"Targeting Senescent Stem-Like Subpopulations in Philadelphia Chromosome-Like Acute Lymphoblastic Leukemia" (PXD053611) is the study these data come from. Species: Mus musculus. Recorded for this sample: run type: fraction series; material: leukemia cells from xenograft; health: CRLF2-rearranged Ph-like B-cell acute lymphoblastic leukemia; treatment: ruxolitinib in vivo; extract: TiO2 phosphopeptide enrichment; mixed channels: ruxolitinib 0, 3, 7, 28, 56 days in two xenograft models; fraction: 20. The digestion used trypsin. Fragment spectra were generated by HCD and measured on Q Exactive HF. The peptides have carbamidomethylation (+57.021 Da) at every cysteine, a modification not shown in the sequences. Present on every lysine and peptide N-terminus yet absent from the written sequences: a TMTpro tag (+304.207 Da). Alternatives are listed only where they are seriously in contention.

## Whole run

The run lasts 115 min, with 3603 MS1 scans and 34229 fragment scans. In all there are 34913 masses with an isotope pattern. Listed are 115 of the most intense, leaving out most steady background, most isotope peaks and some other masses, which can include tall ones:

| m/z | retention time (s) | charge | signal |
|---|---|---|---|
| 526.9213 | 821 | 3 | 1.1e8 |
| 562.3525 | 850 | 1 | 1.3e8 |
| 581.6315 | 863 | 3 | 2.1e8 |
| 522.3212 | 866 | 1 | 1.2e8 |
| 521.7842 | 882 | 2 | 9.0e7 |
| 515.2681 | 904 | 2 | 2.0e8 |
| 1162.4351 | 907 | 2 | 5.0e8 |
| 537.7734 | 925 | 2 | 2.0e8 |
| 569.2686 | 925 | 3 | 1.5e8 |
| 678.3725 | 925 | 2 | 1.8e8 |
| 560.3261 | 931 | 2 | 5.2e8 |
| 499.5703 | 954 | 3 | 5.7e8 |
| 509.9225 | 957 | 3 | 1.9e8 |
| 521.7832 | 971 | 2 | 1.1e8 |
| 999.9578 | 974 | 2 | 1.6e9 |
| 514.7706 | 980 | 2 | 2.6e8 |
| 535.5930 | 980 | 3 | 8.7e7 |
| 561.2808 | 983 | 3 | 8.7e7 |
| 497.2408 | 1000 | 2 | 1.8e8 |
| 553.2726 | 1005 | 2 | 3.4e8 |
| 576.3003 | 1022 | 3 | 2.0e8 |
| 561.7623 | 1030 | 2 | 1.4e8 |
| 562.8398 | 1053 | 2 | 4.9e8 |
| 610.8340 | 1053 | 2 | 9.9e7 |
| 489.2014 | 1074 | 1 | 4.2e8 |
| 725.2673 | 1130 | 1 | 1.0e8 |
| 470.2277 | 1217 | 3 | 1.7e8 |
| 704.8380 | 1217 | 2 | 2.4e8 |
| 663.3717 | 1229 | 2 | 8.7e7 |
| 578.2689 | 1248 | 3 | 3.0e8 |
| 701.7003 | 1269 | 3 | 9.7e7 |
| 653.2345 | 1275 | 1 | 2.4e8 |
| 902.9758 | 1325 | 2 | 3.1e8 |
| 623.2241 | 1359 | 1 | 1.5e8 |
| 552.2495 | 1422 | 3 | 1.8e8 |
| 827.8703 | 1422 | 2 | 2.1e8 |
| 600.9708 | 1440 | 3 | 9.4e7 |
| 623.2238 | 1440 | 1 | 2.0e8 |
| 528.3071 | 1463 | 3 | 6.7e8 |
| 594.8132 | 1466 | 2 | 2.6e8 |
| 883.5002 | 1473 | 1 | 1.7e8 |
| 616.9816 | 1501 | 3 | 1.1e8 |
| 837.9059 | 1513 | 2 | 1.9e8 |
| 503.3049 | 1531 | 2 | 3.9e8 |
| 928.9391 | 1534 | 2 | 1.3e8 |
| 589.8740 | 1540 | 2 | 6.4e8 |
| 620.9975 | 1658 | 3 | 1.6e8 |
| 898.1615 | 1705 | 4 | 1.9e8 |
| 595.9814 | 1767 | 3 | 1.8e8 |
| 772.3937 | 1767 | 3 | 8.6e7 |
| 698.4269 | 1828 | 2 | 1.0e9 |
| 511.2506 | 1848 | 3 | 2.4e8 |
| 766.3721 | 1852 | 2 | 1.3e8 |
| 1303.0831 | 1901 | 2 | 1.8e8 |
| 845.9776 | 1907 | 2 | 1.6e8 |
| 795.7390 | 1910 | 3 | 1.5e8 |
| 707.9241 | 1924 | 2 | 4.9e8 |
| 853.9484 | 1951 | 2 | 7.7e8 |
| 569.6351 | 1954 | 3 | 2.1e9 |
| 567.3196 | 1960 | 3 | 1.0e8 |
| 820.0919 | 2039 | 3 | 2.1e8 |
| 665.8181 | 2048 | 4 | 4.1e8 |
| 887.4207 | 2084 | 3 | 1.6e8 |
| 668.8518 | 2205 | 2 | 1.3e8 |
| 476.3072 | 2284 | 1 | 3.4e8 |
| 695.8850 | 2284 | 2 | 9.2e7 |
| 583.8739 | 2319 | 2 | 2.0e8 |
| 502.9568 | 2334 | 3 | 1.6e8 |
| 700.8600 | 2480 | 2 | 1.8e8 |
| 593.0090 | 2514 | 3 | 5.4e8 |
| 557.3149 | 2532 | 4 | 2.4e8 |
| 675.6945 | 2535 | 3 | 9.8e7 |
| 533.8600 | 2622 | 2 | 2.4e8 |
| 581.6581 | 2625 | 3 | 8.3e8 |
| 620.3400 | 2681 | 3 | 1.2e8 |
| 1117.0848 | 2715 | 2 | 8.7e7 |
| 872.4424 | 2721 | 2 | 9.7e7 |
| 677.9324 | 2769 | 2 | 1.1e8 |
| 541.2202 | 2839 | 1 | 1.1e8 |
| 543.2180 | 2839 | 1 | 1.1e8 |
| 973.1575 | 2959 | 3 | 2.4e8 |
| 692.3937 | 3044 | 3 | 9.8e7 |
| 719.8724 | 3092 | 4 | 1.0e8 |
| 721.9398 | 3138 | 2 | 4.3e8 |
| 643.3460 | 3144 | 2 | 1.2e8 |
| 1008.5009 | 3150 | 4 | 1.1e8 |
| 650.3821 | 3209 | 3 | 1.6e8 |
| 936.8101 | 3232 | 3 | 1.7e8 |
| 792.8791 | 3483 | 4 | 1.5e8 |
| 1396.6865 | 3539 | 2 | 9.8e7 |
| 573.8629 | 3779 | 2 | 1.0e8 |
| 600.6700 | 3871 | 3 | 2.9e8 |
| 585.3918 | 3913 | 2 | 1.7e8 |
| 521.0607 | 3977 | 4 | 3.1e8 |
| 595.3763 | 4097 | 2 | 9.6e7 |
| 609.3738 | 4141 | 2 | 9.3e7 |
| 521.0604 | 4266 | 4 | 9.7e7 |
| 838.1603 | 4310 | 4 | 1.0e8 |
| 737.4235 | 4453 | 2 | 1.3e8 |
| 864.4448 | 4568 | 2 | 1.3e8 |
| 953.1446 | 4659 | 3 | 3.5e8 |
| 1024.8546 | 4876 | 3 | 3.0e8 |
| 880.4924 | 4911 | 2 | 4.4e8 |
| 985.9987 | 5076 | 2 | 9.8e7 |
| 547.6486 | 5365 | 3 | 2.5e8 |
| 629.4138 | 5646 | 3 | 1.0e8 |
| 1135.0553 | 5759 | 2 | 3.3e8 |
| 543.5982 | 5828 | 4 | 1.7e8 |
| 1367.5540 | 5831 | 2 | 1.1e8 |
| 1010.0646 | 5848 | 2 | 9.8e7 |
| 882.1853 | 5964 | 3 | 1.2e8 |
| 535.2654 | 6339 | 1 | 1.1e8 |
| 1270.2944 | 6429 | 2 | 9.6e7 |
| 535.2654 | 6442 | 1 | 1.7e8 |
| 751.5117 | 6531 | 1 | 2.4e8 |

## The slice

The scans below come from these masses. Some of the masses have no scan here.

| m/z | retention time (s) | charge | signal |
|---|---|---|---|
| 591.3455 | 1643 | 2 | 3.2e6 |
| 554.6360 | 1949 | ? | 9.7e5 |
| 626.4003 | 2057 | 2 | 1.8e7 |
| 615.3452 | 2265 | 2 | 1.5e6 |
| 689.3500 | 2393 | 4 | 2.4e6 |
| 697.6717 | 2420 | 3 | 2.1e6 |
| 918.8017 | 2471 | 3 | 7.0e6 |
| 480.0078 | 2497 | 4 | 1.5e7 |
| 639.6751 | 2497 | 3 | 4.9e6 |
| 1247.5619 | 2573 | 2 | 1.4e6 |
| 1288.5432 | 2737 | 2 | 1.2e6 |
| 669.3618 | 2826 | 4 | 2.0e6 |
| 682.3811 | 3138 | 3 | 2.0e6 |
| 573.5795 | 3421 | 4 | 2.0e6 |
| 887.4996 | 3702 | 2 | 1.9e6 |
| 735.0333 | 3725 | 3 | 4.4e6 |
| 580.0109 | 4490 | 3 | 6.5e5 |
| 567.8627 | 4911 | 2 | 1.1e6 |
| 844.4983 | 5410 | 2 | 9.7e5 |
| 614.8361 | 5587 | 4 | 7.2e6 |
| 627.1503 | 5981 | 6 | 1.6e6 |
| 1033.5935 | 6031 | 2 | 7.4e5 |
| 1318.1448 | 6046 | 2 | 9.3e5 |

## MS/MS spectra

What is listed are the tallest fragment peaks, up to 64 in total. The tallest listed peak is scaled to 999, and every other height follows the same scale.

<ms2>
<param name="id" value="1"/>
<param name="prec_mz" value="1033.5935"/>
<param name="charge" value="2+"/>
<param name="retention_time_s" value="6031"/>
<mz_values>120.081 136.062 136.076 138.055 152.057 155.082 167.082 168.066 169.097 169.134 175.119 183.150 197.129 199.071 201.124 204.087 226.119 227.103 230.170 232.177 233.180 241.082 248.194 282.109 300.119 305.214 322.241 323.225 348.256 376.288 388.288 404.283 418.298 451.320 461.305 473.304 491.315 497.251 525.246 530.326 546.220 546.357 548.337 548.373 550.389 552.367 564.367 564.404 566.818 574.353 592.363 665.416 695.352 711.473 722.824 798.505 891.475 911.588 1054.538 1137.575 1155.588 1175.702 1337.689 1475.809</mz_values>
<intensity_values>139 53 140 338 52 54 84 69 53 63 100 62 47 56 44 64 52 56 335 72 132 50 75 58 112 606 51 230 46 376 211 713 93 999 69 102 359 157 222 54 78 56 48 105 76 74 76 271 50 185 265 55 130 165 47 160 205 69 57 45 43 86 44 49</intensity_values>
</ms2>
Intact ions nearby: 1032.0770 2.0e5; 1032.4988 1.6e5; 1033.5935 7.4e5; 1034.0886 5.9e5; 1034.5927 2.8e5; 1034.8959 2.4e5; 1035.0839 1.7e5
Candidate: VSTPSDYTLSFLK (confidence 0.99)
Annotated peaks:
- Imm-F, 120.08
- Imm-Y, 136.08
- int. LS, 201.12
- int. PSD-H2O, 282.11
- int. PSD, 300.12
- tag ion, 305.21
- a1, 376.29
- b1, 404.28
- y1, 451.32
- b2-H2O, 473.30
- b2, 491.32
- a3, 564.37
- y2, 564.40
- b3-H2O, 574.35
- b3, 592.36
- y3, 711.47
- y4, 798.51
- b6, 891.48
- y5, 911.59
- b7, 1054.54
- b8-H2O, 1137.58
- b8, 1155.59
- y7, 1175.70
- b10-H2O, 1337.69

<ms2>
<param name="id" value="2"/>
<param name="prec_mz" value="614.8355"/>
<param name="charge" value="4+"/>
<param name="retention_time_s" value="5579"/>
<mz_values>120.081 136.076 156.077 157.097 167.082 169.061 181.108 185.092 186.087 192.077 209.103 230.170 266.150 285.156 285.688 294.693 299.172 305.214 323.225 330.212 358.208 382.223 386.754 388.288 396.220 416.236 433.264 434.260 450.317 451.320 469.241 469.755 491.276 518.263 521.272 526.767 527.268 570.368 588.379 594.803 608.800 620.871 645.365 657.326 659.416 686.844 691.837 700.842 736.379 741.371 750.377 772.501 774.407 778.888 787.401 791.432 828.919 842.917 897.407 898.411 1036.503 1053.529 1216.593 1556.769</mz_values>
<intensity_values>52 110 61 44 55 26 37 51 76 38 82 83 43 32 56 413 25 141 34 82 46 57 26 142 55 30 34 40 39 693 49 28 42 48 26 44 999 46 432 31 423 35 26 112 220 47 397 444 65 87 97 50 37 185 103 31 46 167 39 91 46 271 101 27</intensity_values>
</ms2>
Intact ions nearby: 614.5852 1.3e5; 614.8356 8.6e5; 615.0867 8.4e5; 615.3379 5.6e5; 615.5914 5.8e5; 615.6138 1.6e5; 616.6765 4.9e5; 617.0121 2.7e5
Candidate: RSNEFDYPSVGQLAHK (confidence 0.99)
Annotated peaks:
- Imm-F, 120.08
- Imm-Y, 136.08
- int. VG, 157.10
- int. PS-H2O, 167.08
- int. AH-CO, 181.11
- int. PS, 185.09
- int. GQ, 186.09
- int. AH, 209.10
- int. VGQ, 285.16
- y2++, 294.69
- int. GQL, 299.17
- tag ion, 305.21
- y3++, 330.21
- y4++, 386.75
- b4++, 396.22
- y1, 451.32
- int. PSVGQ, 469.24
- b5++, 469.76
- b6-H2O++, 518.26
- b6++, 527.27
- y2-H2O, 570.37
- y2, 588.38
- b7++, 608.80
- y9++, 620.87
- b3-NH3, 645.37
- b8++, 657.33
- y3, 659.42
- b9-H2O++, 691.84
- b9++, 700.84
- b10-H2O++, 741.37
- b10++, 750.38
- y4, 772.50
- b4-NH3, 774.41
- b11++, 778.89
- b4, 791.43
- b12++, 842.92
- b6-NH3, 1036.50
- b6, 1053.53
- b7, 1216.59
- b11, 1556.77

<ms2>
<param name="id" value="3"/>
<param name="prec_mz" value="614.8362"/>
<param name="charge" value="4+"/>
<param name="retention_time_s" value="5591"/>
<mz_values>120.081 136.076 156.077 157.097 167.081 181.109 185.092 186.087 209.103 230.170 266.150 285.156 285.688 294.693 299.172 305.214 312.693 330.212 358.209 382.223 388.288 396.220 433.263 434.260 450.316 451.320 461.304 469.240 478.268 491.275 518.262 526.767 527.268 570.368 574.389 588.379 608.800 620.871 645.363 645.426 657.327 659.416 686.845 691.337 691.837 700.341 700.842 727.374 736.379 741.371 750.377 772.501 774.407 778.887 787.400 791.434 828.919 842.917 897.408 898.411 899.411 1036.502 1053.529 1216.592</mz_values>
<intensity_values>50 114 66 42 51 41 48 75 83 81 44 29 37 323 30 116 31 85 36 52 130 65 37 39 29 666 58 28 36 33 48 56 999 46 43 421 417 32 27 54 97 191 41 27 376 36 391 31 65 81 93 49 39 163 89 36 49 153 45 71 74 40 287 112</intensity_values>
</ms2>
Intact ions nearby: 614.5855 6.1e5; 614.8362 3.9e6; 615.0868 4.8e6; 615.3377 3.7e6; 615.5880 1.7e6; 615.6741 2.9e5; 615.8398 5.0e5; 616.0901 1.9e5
Same precursor as scan 2 and at about the same time. The peaks in common include that scan's b12++, y1, y2, y2++, y3, y3++, y4 and y9++.
Candidate: RSNEFDYPSVGQLAHK (confidence 0.99)
Annotated peaks:
- Imm-F, 120.08
- Imm-Y, 136.08
- int. VG, 157.10
- int. PS-H2O, 167.08
- int. AH-CO, 181.11
- int. PS, 185.09
- int. GQ, 186.09
- int. AH, 209.10
- int. VGQ, 285.16
- y2++, 294.69
- int. GQL, 299.17
- tag ion, 305.21
- y3++, 330.21
- b4++, 396.22
- y1, 451.32
- int. PSVGQ, 469.24
- b6-H2O++, 518.26
- b6++, 527.27
- y2-H2O, 570.37
- y2, 588.38
- b7++, 608.80
- y9++, 620.87
- b3-NH3, 645.36
- b8++, 657.33
- y3, 659.42
- b9-H2O++, 691.84
- b9++, 700.84
- b10-H2O++, 741.37
- b10++, 750.38
- y4, 772.50
- b4-NH3, 774.41
- b11++, 778.89
- b4, 791.43
- b12++, 842.92
- b6-NH3, 1036.50
- b6, 1053.53
- b7, 1216.59

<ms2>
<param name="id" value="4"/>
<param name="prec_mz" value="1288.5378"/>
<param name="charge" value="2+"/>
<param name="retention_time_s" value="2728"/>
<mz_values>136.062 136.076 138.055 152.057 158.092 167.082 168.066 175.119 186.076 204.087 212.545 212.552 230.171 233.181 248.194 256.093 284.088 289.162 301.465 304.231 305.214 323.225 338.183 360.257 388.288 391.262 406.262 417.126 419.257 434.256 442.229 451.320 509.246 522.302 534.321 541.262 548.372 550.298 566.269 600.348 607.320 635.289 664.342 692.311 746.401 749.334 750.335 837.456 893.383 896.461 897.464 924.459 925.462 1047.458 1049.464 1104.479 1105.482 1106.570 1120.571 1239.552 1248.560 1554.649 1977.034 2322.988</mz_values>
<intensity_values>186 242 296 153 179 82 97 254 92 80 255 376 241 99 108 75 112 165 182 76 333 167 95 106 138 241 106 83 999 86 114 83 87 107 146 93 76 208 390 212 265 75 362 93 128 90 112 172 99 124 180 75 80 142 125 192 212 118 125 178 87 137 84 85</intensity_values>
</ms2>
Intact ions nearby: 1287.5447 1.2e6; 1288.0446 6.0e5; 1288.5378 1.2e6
Candidate: NMGGPYGGGNYGPGGSGGS(+79.97)GGYGGR as its M+2 isotope (confidence 0.90)
Annotated peaks:
- Imm-Y, 136.08
- y1-NH3, 158.09
- y1, 175.12
- y3, 289.16
- tag ion, 305.21
- a1, 391.26
- b1, 419.26
- y5, 509.25
- a2, 522.30
- b2, 550.30
- y6, 566.27
- b3, 607.32
- y7-H3PO4, 635.29
- b4, 664.34
- y8-H3PO4, 692.31
- y9-H3PO4, 749.33
- y9-H3PO4 M+1, 750.34
- y11-H3PO4, 893.38
- a6, 896.46
- a6 M+1, 897.46
- b6, 924.46
- b6 M+1, 925.46
- y13-H3PO4, 1047.46
- y14-H3PO4, 1104.48
- y14-H3PO4 M+1, 1105.48

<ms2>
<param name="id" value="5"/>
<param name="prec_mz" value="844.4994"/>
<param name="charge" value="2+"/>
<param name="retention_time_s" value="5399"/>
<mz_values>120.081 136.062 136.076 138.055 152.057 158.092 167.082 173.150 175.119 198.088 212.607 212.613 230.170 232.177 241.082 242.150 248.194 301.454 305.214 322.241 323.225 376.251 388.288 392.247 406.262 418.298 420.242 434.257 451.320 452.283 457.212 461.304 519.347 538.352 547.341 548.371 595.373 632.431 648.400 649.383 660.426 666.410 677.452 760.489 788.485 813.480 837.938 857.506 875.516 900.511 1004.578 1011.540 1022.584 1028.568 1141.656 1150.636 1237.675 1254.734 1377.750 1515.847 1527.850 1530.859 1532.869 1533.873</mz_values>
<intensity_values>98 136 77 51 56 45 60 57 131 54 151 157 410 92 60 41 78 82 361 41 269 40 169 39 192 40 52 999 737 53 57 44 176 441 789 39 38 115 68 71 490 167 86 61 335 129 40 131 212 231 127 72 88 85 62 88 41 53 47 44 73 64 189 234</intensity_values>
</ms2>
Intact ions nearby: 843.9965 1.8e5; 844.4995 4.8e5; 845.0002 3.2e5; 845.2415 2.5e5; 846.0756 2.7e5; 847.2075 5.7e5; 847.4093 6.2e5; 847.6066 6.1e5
Candidate: ELLQSFQSK (confidence 0.99)
Annotated peaks:
- Imm-F, 120.08
- int. LQ, 242.15
- tag ion, 305.21
- a1, 406.26
- b1, 434.26
- y1, 451.32
- a2, 519.35
- y2, 538.35
- b2, 547.34
- a3, 632.43
- y3-H2O, 648.40
- y3-NH3, 649.38
- b3, 660.43
- y3, 666.41
- a4, 760.49
- b4, 788.49
- y4, 813.48
- b5-H2O, 857.51
- b5, 875.52
- y5, 900.51
- b6-H2O, 1004.58
- y6-NH3, 1011.54
- b6, 1022.58
- y6, 1028.57
- y7, 1141.66
- b7, 1150.64
- b8, 1237.68
- y8, 1254.73

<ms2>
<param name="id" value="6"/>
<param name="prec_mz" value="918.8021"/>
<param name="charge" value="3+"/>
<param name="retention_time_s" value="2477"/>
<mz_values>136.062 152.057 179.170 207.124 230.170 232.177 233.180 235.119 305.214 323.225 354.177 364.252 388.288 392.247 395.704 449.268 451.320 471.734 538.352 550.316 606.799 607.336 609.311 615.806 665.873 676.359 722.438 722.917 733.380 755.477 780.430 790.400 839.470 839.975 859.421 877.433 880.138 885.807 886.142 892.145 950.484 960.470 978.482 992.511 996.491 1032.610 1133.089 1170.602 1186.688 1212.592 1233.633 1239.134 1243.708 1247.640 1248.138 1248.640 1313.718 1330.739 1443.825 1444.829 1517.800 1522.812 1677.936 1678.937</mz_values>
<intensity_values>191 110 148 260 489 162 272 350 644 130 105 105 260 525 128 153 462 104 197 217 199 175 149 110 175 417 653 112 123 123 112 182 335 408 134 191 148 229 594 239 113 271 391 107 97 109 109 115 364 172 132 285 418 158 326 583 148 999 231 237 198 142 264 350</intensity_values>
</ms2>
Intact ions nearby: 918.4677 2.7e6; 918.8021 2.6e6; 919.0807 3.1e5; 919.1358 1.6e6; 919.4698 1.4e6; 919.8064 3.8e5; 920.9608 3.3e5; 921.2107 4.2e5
Candidate: SGTGS(+79.97)GGSTPHISGPGPGRPSSK as its M+1 isotope (confidence 0.75); or SGTGSGGST(+79.97)PHISGPGPGRPSSK as its M+1 isotope (confidence 0.15); or SGTGSGGS(+79.97)TPHISGPGPGRPSSK as its M+1 isotope (confidence 0.10)
Annotated peaks for the first candidate:
- int. PH-CO, 207.12
- int. PH, 235.12
- tag ion, 305.21
- a1, 364.25
- b1, 392.25
- b2, 449.27
- y1, 451.32
- y2, 538.35
- b3, 550.32
- b11-H3PO4++, 606.80
- b4, 607.34
- y11++, 665.87
- b5-H3PO4, 676.36
- y4, 722.44
- b6-H3PO4, 733.38
- b7-H3PO4, 790.40
- y14++, 839.47
- y14++ M+1, 839.98
- b8-H3PO4, 877.43
- precursor-H3PO4+++, 885.81
- precursor-H3PO4+++ M+1, 886.14
- b9-H3PO4, 978.48
- y7, 1032.61
- y9, 1186.69
- b11-H3PO4, 1212.59
- y10, 1243.71
- y11-NH3, 1313.72
- y11, 1330.74
- y12, 1443.83
- y12 M+1, 1444.83
- y14, 1677.94
- y14 M+1, 1678.94

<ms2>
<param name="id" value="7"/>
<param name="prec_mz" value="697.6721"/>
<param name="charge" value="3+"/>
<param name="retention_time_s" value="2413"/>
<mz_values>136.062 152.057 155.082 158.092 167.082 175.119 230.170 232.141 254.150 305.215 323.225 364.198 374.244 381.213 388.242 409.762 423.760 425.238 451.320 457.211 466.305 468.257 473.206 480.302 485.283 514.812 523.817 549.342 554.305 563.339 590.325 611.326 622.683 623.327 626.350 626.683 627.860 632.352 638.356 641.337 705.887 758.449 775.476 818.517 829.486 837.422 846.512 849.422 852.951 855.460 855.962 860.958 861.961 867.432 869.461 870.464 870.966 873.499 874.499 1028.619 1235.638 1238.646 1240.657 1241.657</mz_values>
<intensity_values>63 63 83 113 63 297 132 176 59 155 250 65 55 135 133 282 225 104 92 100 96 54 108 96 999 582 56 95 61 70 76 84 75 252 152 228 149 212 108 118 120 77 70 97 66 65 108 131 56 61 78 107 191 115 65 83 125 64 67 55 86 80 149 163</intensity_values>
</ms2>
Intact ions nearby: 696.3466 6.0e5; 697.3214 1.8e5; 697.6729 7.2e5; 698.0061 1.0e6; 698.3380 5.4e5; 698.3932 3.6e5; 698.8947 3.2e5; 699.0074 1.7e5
Candidate: RVTNAIS(+79.97)PESS(+79.97)PGVGR (confidence 0.95)
Annotated peaks:
- int. PG, 155.08
- y1-NH3, 158.09
- y1, 175.12
- y2, 232.14
- int. PGV, 254.15
- tag ion, 305.22
- b4++, 388.24
- b5++, 423.76
- y5-NH3, 468.26
- b6++, 480.30
- y5, 485.28
- b7-H3PO4++, 514.81
- y6-H3PO4, 554.31
- b8-H3PO4++, 563.34
- b9-H3PO4++, 627.86
- y7-H3PO4, 641.34
- b4-NH3, 758.45
- b4, 775.48
- a5, 818.52
- b5-NH3, 829.49
- b5, 846.51
- y9-H3PO4, 867.43
- b7-H3PO4, 1028.62

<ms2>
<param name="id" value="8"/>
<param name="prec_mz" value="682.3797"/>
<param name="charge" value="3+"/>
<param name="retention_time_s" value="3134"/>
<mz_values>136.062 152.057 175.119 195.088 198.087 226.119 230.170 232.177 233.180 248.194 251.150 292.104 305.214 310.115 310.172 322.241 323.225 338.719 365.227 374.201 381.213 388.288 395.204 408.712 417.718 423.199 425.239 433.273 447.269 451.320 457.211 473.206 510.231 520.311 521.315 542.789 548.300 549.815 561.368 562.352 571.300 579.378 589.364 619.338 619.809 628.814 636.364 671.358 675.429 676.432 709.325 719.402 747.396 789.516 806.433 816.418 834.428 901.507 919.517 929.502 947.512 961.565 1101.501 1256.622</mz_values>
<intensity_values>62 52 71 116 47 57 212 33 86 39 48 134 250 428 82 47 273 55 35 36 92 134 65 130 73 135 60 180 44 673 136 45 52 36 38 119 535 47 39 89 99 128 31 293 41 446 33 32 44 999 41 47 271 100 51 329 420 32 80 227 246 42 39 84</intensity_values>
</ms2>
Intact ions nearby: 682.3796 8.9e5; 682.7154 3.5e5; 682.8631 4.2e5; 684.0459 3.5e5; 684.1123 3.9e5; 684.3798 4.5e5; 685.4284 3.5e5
Candidate: QDAQSLHGDIPQK (confidence 0.99)
Annotated peaks:
- int. HG, 195.09
- int. PQ, 226.12
- int. LH, 251.15
- tag ion, 305.21
- int. HGD, 310.12
- y3++, 338.72
- int. SLHG, 395.20
- int. LHGD, 423.20
- b1, 433.27
- y1, 451.32
- b7++, 542.79
- b2, 548.30
- y7++, 549.82
- y2-H2O, 561.37
- y2-NH3, 562.35
- b8++, 571.30
- y2, 579.38
- b3, 619.34
- b9-H2O++, 619.81
- b9++, 628.81
- y3, 676.43
- a4, 719.40
- b4, 747.40
- y4, 789.52
- a5, 806.43
- b5-H2O, 816.42
- b5, 834.43
- a6, 919.52
- b6-H2O, 929.50
- b6, 947.51
- y6, 961.57
- b9, 1256.62

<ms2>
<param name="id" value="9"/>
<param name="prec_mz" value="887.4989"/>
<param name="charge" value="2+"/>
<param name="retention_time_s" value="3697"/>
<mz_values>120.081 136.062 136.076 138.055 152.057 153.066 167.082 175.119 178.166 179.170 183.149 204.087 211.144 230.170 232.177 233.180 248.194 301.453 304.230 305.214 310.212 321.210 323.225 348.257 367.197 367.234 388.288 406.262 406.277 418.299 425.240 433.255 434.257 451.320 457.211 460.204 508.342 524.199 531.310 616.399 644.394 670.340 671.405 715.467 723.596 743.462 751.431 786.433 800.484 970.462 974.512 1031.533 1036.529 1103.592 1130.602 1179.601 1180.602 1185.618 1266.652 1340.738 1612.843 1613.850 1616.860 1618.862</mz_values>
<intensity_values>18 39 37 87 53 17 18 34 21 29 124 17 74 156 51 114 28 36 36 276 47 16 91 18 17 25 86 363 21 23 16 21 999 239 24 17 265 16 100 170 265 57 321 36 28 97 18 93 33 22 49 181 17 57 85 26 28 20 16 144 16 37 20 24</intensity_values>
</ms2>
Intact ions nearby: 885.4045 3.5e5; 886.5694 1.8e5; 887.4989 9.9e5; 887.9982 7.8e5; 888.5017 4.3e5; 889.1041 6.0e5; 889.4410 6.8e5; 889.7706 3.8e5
Candidate: EPIVGSTDYGK (confidence 0.99)
Annotated peaks:
- Imm-Y, 136.08
- int. PI-CO, 183.15
- int. PI, 211.14
- tag ion, 305.21
- int. PIV, 310.21
- int. PIVG, 367.23
- a1, 406.26
- b1, 434.26
- y1, 451.32
- y2, 508.34
- b2, 531.31
- a3, 616.40
- b3, 644.39
- y3, 671.41
- a4, 715.47
- b4, 743.46
- y4, 786.43
- b5, 800.48
- y6, 974.51
- y7, 1031.53
- b8, 1103.59
- y8, 1130.60
- b9, 1266.65
- y10, 1340.74

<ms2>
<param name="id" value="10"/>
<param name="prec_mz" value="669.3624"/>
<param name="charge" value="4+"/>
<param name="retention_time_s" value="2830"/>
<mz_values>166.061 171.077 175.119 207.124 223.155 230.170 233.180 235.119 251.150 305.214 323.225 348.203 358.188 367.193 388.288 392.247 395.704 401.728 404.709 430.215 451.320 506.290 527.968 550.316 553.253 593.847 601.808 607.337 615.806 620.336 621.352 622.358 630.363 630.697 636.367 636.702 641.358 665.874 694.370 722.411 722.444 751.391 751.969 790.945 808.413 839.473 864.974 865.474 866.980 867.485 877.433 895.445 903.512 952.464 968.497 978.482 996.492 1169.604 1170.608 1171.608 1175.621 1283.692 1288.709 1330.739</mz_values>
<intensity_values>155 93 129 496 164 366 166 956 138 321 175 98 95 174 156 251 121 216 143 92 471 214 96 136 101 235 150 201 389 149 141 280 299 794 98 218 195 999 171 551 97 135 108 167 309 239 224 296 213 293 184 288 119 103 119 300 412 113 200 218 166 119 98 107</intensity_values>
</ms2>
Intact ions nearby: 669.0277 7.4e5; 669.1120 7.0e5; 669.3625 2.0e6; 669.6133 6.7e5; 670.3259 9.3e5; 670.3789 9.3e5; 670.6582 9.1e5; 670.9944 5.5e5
Candidate: SGTGSGGSTPHISGPGPGRPSSK as its M+1 isotope (confidence 0.99)
Annotated peaks:
- tag ion, 305.21
- int. PHI, 348.20
- b1, 392.25
- y1, 451.32
- b3, 550.32
- y9++, 593.85
- b4, 607.34
- b11++, 615.81
- y10++, 622.36
- y11++, 665.87
- b5, 694.37
- y12++, 722.41
- y4, 722.44
- b6, 751.39
- y13++, 790.95
- b7, 808.41
- y14++, 839.47
- b8-H2O, 877.43
- b8, 895.45
- a9, 968.50
- b9-H2O, 978.48
- b9, 996.49
- y11, 1330.74

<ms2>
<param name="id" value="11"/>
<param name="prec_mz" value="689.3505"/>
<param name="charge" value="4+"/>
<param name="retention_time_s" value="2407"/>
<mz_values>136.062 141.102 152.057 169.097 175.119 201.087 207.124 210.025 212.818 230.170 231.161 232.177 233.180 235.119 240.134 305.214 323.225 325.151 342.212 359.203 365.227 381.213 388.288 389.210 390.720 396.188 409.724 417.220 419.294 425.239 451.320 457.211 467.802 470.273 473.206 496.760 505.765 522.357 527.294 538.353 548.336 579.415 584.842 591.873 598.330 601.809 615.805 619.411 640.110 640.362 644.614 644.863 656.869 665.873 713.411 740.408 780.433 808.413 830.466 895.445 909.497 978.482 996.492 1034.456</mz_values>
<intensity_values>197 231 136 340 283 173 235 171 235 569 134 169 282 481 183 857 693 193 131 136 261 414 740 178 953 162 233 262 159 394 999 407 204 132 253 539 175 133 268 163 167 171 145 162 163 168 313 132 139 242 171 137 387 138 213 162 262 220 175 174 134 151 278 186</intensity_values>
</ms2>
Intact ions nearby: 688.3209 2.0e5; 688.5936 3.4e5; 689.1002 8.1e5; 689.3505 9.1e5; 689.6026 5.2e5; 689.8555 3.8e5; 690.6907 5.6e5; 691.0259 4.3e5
Candidate: SGTGSGGSTPHISGPGPGRPS(+79.97)SK as its M+1 isotope (confidence 0.75); or SGTGSGGSTPHIS(+79.97)GPGPGRPSSK as its M+1 isotope (confidence 0.10)
Annotated peaks for the first candidate:
- tag ion, 305.21
- y1, 451.32
- y2, 538.35
- y9-H3PO4++, 584.84
- b11++, 615.81
- y11-H3PO4++, 656.87
- y12-H3PO4++, 713.41
- b7, 808.41
- y14-H3PO4++, 830.47
- b8, 895.45
- b9-H2O, 978.48
- b9, 996.49

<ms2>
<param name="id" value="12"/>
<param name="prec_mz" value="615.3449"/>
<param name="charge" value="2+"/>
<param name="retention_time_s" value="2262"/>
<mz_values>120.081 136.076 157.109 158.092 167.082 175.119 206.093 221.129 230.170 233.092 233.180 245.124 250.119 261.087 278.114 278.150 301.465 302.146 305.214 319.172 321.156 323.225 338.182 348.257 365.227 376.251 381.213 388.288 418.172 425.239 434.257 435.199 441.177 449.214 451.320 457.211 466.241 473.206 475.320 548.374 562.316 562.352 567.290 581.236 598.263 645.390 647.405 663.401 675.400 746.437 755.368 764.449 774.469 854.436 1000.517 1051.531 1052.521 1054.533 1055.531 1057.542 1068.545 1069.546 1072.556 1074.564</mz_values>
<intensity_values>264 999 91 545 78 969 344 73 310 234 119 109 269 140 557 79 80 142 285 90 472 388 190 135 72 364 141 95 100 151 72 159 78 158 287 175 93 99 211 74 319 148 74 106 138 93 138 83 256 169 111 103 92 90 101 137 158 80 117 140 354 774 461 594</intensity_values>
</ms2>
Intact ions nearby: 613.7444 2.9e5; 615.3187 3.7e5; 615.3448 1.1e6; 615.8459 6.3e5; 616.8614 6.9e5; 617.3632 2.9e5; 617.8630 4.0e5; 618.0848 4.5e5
Candidate: AVSTTFGSR (confidence 0.99)
Annotated peaks:
- Imm-F, 120.08
- y1-H2O, 157.11
- y1-NH3, 158.09
- y1, 175.12
- y2-NH3, 245.12
- y3-NH3, 302.15
- tag ion, 305.21
- y3, 319.17
- a1, 348.26
- b1, 376.25
- y4-NH3, 449.21
- y4, 466.24
- b2, 475.32
- b3, 562.35
- y5, 567.29
- b4-H2O, 645.39
- b4, 663.40
- b5-H2O, 746.44
- y7, 755.37
- b5, 764.45
- y8, 854.44

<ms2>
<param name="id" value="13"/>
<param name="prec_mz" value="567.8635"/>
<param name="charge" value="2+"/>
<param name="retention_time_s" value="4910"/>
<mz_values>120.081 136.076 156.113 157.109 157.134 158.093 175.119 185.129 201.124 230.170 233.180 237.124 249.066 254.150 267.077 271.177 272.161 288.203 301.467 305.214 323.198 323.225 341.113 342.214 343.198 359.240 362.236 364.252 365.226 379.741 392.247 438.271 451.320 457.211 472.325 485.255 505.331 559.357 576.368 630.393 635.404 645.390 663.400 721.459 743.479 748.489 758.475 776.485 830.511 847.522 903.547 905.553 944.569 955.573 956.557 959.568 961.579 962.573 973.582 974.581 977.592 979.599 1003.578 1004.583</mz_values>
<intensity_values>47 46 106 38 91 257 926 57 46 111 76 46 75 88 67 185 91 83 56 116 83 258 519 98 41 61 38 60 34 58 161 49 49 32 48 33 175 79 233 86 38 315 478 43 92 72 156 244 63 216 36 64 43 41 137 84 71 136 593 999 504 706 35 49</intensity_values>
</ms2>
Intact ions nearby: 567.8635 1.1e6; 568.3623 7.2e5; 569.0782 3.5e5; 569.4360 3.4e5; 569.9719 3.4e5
Candidate: SLASLALR (confidence 0.99)
Annotated peaks:
- y1-H2O, 157.11
- y1-NH3, 158.09
- y1, 175.12
- int. LAS-H2O, 254.15
- y2-NH3, 271.18
- int. LAS, 272.16
- y2, 288.20
- tag ion, 305.21
- y3-NH3, 342.21
- int. ASLA, 343.20
- y3, 359.24
- a1, 364.25
- b1, 392.25
- y4, 472.33
- b2, 505.33
- y5, 559.36
- b3, 576.37
- y6, 630.39
- a4, 635.40
- b4-H2O, 645.39
- b4, 663.40
- y7, 743.48
- a5, 748.49
- b5-H2O, 758.48
- b5, 776.49
- b6, 847.52

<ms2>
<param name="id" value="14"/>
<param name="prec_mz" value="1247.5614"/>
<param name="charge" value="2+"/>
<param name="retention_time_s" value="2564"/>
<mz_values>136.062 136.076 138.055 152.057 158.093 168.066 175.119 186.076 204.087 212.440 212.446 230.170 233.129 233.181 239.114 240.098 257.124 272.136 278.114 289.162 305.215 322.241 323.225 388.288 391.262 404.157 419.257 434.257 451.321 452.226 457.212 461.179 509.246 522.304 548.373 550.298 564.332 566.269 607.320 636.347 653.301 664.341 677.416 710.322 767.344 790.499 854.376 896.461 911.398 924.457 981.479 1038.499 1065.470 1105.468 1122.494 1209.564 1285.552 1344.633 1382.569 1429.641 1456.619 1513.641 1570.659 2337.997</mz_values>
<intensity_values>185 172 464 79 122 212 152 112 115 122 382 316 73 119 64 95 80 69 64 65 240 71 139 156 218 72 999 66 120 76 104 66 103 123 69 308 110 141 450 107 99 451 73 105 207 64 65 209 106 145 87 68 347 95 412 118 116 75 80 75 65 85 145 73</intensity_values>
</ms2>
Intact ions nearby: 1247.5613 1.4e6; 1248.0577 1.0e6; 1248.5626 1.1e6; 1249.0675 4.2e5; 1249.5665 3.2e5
Candidate: NMGGPYGGGNYGPGGSGGSGGYGGR (confidence 0.99)
Annotated peaks:
- Imm-Y, 136.08
- y1-NH3, 158.09
- y1, 175.12
- y3-NH3, 272.14
- int. NY, 278.11
- y3, 289.16
- tag ion, 305.22
- a1, 391.26
- b1, 419.26
- y4, 452.23
- y5, 509.25
- a2, 522.30
- b2, 550.30
- y6, 566.27
- b3, 607.32
- a4, 636.35
- y7, 653.30
- b4, 664.34
- y8, 710.32
- y9, 767.34
- y10, 854.38
- a6, 896.46
- y11, 911.40
- b6, 924.46
- b7, 981.48
- b8, 1038.50
- y13, 1065.47
- y14-NH3, 1105.47
- y14, 1122.49
- b10, 1209.56
- y15, 1285.55
- y16-NH3, 1382.57
- b12, 1429.64
- y17, 1456.62
- y18, 1513.64
- y19, 1570.66

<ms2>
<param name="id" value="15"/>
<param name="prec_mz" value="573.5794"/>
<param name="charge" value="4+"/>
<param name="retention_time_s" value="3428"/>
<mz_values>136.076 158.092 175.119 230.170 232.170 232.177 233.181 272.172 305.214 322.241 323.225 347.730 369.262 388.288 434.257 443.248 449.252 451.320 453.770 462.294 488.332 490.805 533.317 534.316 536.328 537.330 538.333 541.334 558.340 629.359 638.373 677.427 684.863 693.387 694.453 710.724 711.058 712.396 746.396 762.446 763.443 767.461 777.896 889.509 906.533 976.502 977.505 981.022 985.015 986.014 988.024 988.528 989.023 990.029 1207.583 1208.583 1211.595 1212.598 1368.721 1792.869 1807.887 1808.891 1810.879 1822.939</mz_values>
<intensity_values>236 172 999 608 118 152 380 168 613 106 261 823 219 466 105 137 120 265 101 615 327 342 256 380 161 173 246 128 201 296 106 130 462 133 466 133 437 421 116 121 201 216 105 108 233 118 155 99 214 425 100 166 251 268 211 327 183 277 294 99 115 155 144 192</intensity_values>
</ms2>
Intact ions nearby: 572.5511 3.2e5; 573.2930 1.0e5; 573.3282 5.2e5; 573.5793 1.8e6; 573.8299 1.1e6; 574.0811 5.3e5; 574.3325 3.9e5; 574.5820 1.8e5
Candidate: KADGYNQPDSKR (confidence 0.99)
Annotated peaks:
- Imm-Y, 136.08
- y1-NH3, 158.09
- y1, 175.12
- tag ion, 305.21
- y3++, 347.73
- b1++, 369.26
- y5++, 453.77
- b3++, 462.29
- b4++, 490.81
- b6++, 629.36
- y3-NH3, 677.43
- y9++, 684.86
- b7++, 693.39
- y3, 694.45
- y11++, 777.90
- y5-NH3, 889.51
- y5, 906.53
- y9, 1368.72

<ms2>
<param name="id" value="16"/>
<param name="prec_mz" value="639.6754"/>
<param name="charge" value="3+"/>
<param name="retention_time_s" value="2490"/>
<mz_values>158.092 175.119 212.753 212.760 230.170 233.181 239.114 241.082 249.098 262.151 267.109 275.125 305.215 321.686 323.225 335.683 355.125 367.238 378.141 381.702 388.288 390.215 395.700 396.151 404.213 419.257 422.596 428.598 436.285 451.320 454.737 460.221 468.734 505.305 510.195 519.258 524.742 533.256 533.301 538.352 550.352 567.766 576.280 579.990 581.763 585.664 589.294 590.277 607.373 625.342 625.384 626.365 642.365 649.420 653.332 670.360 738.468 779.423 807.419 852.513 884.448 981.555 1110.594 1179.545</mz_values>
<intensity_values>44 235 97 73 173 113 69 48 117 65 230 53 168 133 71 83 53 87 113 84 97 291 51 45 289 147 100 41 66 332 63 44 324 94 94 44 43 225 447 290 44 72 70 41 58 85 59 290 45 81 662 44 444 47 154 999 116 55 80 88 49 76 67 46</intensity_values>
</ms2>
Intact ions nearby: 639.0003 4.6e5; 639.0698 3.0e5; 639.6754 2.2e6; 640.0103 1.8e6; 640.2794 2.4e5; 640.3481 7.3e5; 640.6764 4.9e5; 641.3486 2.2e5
Candidate: NNHHEENISSK (confidence 0.99)
Annotated peaks:
- int. HE-CO, 239.11
- int. HE-H2O, 249.10
- int. HE, 267.11
- int. HH, 275.13
- tag ion, 305.22
- b3++, 335.68
- int. HEE-H2O, 378.14
- b4-NH3++, 395.70
- int. HEE, 396.15
- b4++, 404.21
- b1, 419.26
- y1, 451.32
- b5-NH3++, 460.22
- b5++, 468.73
- a2, 505.31
- int. HEEN, 510.20
- b6-NH3++, 524.74
- b6++, 533.26
- b2, 533.30
- y2, 538.35
- b7-NH3++, 581.76
- b7++, 590.28
- y3-H2O, 607.37
- y3, 625.38
- a3, 642.37
- b3-NH3, 653.33
- b3, 670.36
- y4, 738.47
- a4, 779.42
- b4, 807.42
- y5, 852.51
- y6, 981.56
- y7, 1110.59
- b7, 1179.55

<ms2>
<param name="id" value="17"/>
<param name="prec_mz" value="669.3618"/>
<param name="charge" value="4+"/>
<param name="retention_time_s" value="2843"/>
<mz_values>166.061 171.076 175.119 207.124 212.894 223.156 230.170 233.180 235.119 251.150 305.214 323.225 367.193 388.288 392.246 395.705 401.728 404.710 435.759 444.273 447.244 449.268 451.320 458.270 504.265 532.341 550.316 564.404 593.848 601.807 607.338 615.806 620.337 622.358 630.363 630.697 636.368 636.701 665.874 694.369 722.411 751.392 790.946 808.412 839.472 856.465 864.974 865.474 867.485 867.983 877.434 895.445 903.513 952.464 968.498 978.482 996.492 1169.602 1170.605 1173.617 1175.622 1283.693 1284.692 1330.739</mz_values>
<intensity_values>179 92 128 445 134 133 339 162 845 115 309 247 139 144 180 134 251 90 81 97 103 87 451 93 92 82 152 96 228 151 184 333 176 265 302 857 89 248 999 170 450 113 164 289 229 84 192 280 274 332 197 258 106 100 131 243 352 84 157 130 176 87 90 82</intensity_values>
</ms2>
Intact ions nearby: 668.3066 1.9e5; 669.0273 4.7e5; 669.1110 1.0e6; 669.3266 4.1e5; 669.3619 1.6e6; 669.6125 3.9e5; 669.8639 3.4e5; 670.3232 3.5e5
Candidate: SGTGSGGSTPHISGPGPGRPSSK as its M+1 isotope (confidence 0.99)
Annotated peaks:
- tag ion, 305.21
- b1, 392.25
- b2, 449.27
- y1, 451.32
- b3, 550.32
- y9++, 593.85
- b4, 607.34
- b11++, 615.81
- y10++, 622.36
- y11++, 665.87
- b5, 694.37
- y12++, 722.41
- b6, 751.39
- y13++, 790.95
- b7, 808.41
- y14++, 839.47
- b8-H2O, 877.43
- b8, 895.45
- a9, 968.50
- b9-H2O, 978.48
- b9, 996.49
- y11, 1330.74

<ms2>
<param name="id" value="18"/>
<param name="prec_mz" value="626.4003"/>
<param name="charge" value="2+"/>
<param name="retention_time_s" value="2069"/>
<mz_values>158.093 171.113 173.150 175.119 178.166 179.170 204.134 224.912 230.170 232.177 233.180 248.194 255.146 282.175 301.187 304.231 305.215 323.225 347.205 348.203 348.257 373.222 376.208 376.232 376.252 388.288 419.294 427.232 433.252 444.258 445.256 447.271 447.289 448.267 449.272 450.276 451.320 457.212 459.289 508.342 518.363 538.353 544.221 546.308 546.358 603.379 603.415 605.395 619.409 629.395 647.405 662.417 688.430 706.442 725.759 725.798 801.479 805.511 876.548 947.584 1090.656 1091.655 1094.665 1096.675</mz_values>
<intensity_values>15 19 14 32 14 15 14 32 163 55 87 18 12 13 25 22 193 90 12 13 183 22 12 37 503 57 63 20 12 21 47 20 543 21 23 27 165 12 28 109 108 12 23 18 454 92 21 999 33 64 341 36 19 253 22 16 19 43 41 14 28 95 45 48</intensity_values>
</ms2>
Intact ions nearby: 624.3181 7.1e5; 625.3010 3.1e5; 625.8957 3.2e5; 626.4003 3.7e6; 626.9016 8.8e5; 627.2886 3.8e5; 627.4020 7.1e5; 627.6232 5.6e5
Candidate: AAVTPGK (confidence 0.90)
Annotated peaks:
- int. AV, 171.11
- tag ion, 305.22
- a1, 348.26
- b1, 376.25
- a2, 419.29
- b2, 447.29
- y1, 451.32
- y2, 508.34
- a3, 518.36
- b3, 546.36
- y3, 605.40
- a4, 619.41
- b4-H2O, 629.40
- b4, 647.41
- y4-H2O, 688.43
- y4, 706.44
- b6, 801.48
- y5, 805.51
- y6, 876.55

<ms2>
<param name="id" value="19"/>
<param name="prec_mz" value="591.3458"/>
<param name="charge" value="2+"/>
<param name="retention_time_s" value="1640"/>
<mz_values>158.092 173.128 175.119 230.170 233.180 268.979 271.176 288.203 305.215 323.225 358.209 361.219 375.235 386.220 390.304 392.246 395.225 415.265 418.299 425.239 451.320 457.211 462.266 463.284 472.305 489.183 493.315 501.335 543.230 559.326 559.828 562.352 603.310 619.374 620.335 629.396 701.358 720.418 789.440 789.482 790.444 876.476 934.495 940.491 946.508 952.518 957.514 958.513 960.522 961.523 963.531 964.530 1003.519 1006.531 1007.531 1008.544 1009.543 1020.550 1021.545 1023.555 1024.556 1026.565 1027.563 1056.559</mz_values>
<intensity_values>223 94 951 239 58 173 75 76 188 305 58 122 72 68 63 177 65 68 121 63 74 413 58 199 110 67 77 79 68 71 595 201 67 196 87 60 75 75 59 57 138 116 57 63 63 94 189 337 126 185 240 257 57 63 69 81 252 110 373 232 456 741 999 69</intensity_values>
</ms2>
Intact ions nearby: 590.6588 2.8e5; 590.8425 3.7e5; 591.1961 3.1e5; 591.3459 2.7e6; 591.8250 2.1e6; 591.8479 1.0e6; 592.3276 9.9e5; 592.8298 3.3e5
Candidate: SAVGTSSLR (confidence 0.99)
Annotated peaks:
- y1-NH3, 158.09
- y1, 175.12
- y2-NH3, 271.18
- y2, 288.20
- tag ion, 305.22
- y3-NH3, 358.21
- y3, 375.24
- b1, 392.25
- y4, 462.27
- b2, 463.28
- b3, 562.35
- y6-NH3, 603.31
- b4, 619.37
- y6, 620.34
- b5, 720.42
- b6-H2O, 789.44
- y8, 790.44
- b7-H2O, 876.48

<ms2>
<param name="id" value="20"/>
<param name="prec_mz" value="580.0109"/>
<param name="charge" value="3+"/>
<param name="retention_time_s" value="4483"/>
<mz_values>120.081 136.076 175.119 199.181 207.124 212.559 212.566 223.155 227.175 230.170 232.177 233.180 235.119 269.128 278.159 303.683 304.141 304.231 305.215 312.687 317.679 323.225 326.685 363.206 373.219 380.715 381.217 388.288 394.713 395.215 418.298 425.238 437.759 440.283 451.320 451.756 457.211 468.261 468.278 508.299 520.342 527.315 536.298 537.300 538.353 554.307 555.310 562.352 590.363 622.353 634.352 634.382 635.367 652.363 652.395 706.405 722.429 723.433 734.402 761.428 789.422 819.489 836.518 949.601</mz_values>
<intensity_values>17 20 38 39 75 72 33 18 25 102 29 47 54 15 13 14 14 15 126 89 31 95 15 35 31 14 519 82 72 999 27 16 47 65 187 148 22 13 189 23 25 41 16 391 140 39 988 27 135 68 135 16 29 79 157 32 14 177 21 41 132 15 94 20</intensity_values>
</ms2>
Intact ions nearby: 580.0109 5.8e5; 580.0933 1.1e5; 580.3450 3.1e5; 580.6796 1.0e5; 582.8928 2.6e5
Candidate: YSPHLLANSK (confidence 0.99)
Annotated peaks:
- Imm-Y, 136.08
- int. LL-CO, 199.18
- int. PH-CO, 207.12
- int. LL, 227.18
- int. PH, 235.12
- tag ion, 305.22
- b4++, 395.22
- a1, 440.28
- y1, 451.32
- b5++, 451.76
- b1, 468.28
- b6++, 508.30
- y2-H2O, 520.34
- a2, 527.32
- b2-H2O, 537.30
- y2, 538.35
- b2, 555.31
- b3-H2O, 634.35
- y3-H2O, 634.38
- y3-NH3, 635.37
- b3, 652.36
- y3, 652.40
- y4-NH3, 706.41
- y4, 723.43
- a4, 761.43
- b4, 789.42
- y5-NH3, 819.49
- y5, 836.52
- y6, 949.60

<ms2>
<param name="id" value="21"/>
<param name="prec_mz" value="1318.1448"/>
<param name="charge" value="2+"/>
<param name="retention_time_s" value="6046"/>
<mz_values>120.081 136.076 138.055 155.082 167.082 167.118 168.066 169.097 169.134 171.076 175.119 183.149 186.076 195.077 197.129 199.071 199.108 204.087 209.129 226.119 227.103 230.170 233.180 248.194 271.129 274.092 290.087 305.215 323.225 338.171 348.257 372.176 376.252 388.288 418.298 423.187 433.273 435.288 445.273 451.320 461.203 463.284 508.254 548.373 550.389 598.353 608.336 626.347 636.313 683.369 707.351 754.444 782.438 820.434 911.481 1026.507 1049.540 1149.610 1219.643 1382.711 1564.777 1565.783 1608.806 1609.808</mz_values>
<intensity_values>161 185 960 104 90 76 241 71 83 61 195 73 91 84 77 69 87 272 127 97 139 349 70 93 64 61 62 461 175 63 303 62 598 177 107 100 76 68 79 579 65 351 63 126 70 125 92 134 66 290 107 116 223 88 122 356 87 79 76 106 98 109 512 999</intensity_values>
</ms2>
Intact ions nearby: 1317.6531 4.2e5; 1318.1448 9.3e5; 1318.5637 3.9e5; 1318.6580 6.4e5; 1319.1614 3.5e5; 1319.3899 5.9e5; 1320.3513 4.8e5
Candidate: ASYGVEDPEYAVTQLAQTTMR as its M+1 isotope (confidence 0.85)
Annotated peaks:
- Imm-Y, 136.08
- y1, 175.12
- tag ion, 305.22
- a1, 348.26
- b1, 376.25
- a2, 435.29
- b2-H2O, 445.27
- int. PEYA, 461.20
- b2, 463.28
- y4, 508.25
- a3, 598.35
- b3-H2O, 608.34
- b3, 626.35
- y5, 636.31
- b4, 683.37
- y6, 707.35
- a5, 754.44
- b5, 782.44
- y7, 820.43
- b6, 911.48
- b7, 1026.51
- y9, 1049.54
- y11, 1219.64
- y12, 1382.71
- y14, 1608.81
- y14 M+1, 1609.81

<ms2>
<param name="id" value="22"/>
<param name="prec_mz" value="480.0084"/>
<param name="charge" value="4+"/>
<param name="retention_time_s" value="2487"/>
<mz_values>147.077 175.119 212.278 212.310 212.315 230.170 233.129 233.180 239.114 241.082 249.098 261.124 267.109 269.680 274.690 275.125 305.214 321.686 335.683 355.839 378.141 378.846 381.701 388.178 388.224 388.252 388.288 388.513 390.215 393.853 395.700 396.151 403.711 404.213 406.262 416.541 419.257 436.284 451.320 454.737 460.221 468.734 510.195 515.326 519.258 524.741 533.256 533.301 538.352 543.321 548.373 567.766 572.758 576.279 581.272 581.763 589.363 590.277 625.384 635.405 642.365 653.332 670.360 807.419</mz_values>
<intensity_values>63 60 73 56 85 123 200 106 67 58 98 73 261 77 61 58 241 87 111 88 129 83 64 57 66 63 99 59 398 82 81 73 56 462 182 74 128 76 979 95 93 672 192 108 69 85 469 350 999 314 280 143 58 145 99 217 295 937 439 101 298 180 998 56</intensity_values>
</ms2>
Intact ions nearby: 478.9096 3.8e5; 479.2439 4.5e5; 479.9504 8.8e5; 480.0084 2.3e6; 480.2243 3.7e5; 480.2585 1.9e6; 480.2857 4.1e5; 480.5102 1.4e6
The same neutral mass as scan 16, at another charge and at about the same time. Recurring here: scan 16's b4, b4++, b5++, b6++, b7++, y1, y2 and y3.
Candidate: NNHHEENISSK (confidence 0.99)
Annotated peaks:
- int. HE-CO, 239.11
- int. HE-H2O, 249.10
- int. HE, 267.11
- y2++, 269.68
- int. HH, 275.13
- tag ion, 305.21
- b3++, 335.68
- b6+++, 355.84
- int. HEE-H2O, 378.14
- b7+++, 393.85
- b4-NH3++, 395.70
- int. HEE, 396.15
- b4++, 404.21
- b1, 419.26
- y1, 451.32
- b5-NH3++, 460.22
- b5++, 468.73
- int. HEEN, 510.20
- b6-NH3++, 524.74
- b6++, 533.26
- b2, 533.30
- y2, 538.35
- b7-H2O++, 581.27
- b7-NH3++, 581.76
- b7++, 590.28
- y3, 625.38
- a3, 642.37
- b3-NH3, 653.33
- b3, 670.36
- b4, 807.42

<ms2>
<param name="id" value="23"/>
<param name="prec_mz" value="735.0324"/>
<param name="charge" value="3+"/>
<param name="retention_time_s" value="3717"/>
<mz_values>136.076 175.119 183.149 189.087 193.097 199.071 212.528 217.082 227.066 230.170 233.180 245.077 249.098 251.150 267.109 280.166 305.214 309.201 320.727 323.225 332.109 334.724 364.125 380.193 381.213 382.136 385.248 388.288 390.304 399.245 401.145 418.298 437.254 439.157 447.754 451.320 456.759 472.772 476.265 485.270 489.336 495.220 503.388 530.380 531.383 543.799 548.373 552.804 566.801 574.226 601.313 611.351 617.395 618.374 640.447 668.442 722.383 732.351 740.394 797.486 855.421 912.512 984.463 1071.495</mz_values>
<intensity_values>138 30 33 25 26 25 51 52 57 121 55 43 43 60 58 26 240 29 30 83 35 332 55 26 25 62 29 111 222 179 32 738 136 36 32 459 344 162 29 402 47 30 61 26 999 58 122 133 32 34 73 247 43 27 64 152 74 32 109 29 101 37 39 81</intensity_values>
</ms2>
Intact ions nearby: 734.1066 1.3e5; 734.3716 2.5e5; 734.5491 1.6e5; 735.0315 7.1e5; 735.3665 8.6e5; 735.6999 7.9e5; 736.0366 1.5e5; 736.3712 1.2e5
Candidate: IIHEDGYSEDECK (confidence 0.99)
Annotated peaks:
- Imm-Y, 136.08
- int. SE-CO, 189.09
- int. SE-H2O, 199.07
- int. SE, 217.08
- int. ED-H2O, 227.07
- int. ED, 245.08
- int. HE-H2O, 249.10
- int. IH, 251.15
- int. HE, 267.11
- tag ion, 305.21
- int. SED, 332.11
- b3++, 334.72
- int. HED-H2O, 364.13
- int. IHE, 380.19
- int. HED, 382.14
- a1, 390.30
- b4++, 399.25
- b1, 418.30
- int. HEDG, 439.16
- b5-H2O++, 447.75
- y1, 451.32
- b5++, 456.76
- b6-H2O++, 476.27
- b6++, 485.27
- int. IHED, 495.22
- a2, 503.39
- b2, 531.38
- b7++, 566.80
- b8-H2O++, 601.31
- y2, 611.35
- a3, 640.45
- b3, 668.44
- y3-H2O, 722.38
- b10++, 732.35
- y3, 740.39
- b4, 797.49
- y4, 855.42
- b5, 912.51
- y5, 984.46
- y6, 1071.50

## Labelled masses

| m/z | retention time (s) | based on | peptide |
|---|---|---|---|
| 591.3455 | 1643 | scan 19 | SAVGTSSLR |
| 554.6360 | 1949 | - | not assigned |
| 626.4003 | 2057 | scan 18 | AAVTPGK |
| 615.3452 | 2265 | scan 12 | AVSTTFGSR |
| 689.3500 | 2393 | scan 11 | SGTGSGGSTPHISGPGPGRPS(+79.97)SK as its M+1 isotope (site uncertain) |
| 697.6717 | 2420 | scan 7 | RVTNAIS(+79.97)PESS(+79.97)PGVGR |
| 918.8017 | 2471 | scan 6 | SGTGS(+79.97)GGSTPHISGPGPGRPSSK as its M+1 isotope (site uncertain) |
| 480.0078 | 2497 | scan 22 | NNHHEENISSK |
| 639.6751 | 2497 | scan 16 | NNHHEENISSK |
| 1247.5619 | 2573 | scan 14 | NMGGPYGGGNYGPGGSGGSGGYGGR |
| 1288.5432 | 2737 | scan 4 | NMGGPYGGGNYGPGGSGGS(+79.97)GGYGGR as its M+2 isotope |
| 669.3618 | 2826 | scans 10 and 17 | SGTGSGGSTPHISGPGPGRPSSK as its M+1 isotope |
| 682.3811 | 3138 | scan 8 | QDAQSLHGDIPQK |
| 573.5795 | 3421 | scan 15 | KADGYNQPDSKR |
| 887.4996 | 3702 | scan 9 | EPIVGSTDYGK |
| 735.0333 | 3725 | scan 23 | IIHEDGYSEDECK |
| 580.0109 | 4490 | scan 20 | YSPHLLANSK |
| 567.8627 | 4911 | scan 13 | SLASLALR |
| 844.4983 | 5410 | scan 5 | ELLQSFQSK |
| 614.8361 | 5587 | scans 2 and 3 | RSNEFDYPSVGQLAHK |
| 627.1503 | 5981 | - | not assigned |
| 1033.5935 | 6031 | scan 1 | VSTPSDYTLSFLK |
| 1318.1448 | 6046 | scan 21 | ASYGVEDPEYAVTQLAQTTMR as its M+1 isotope |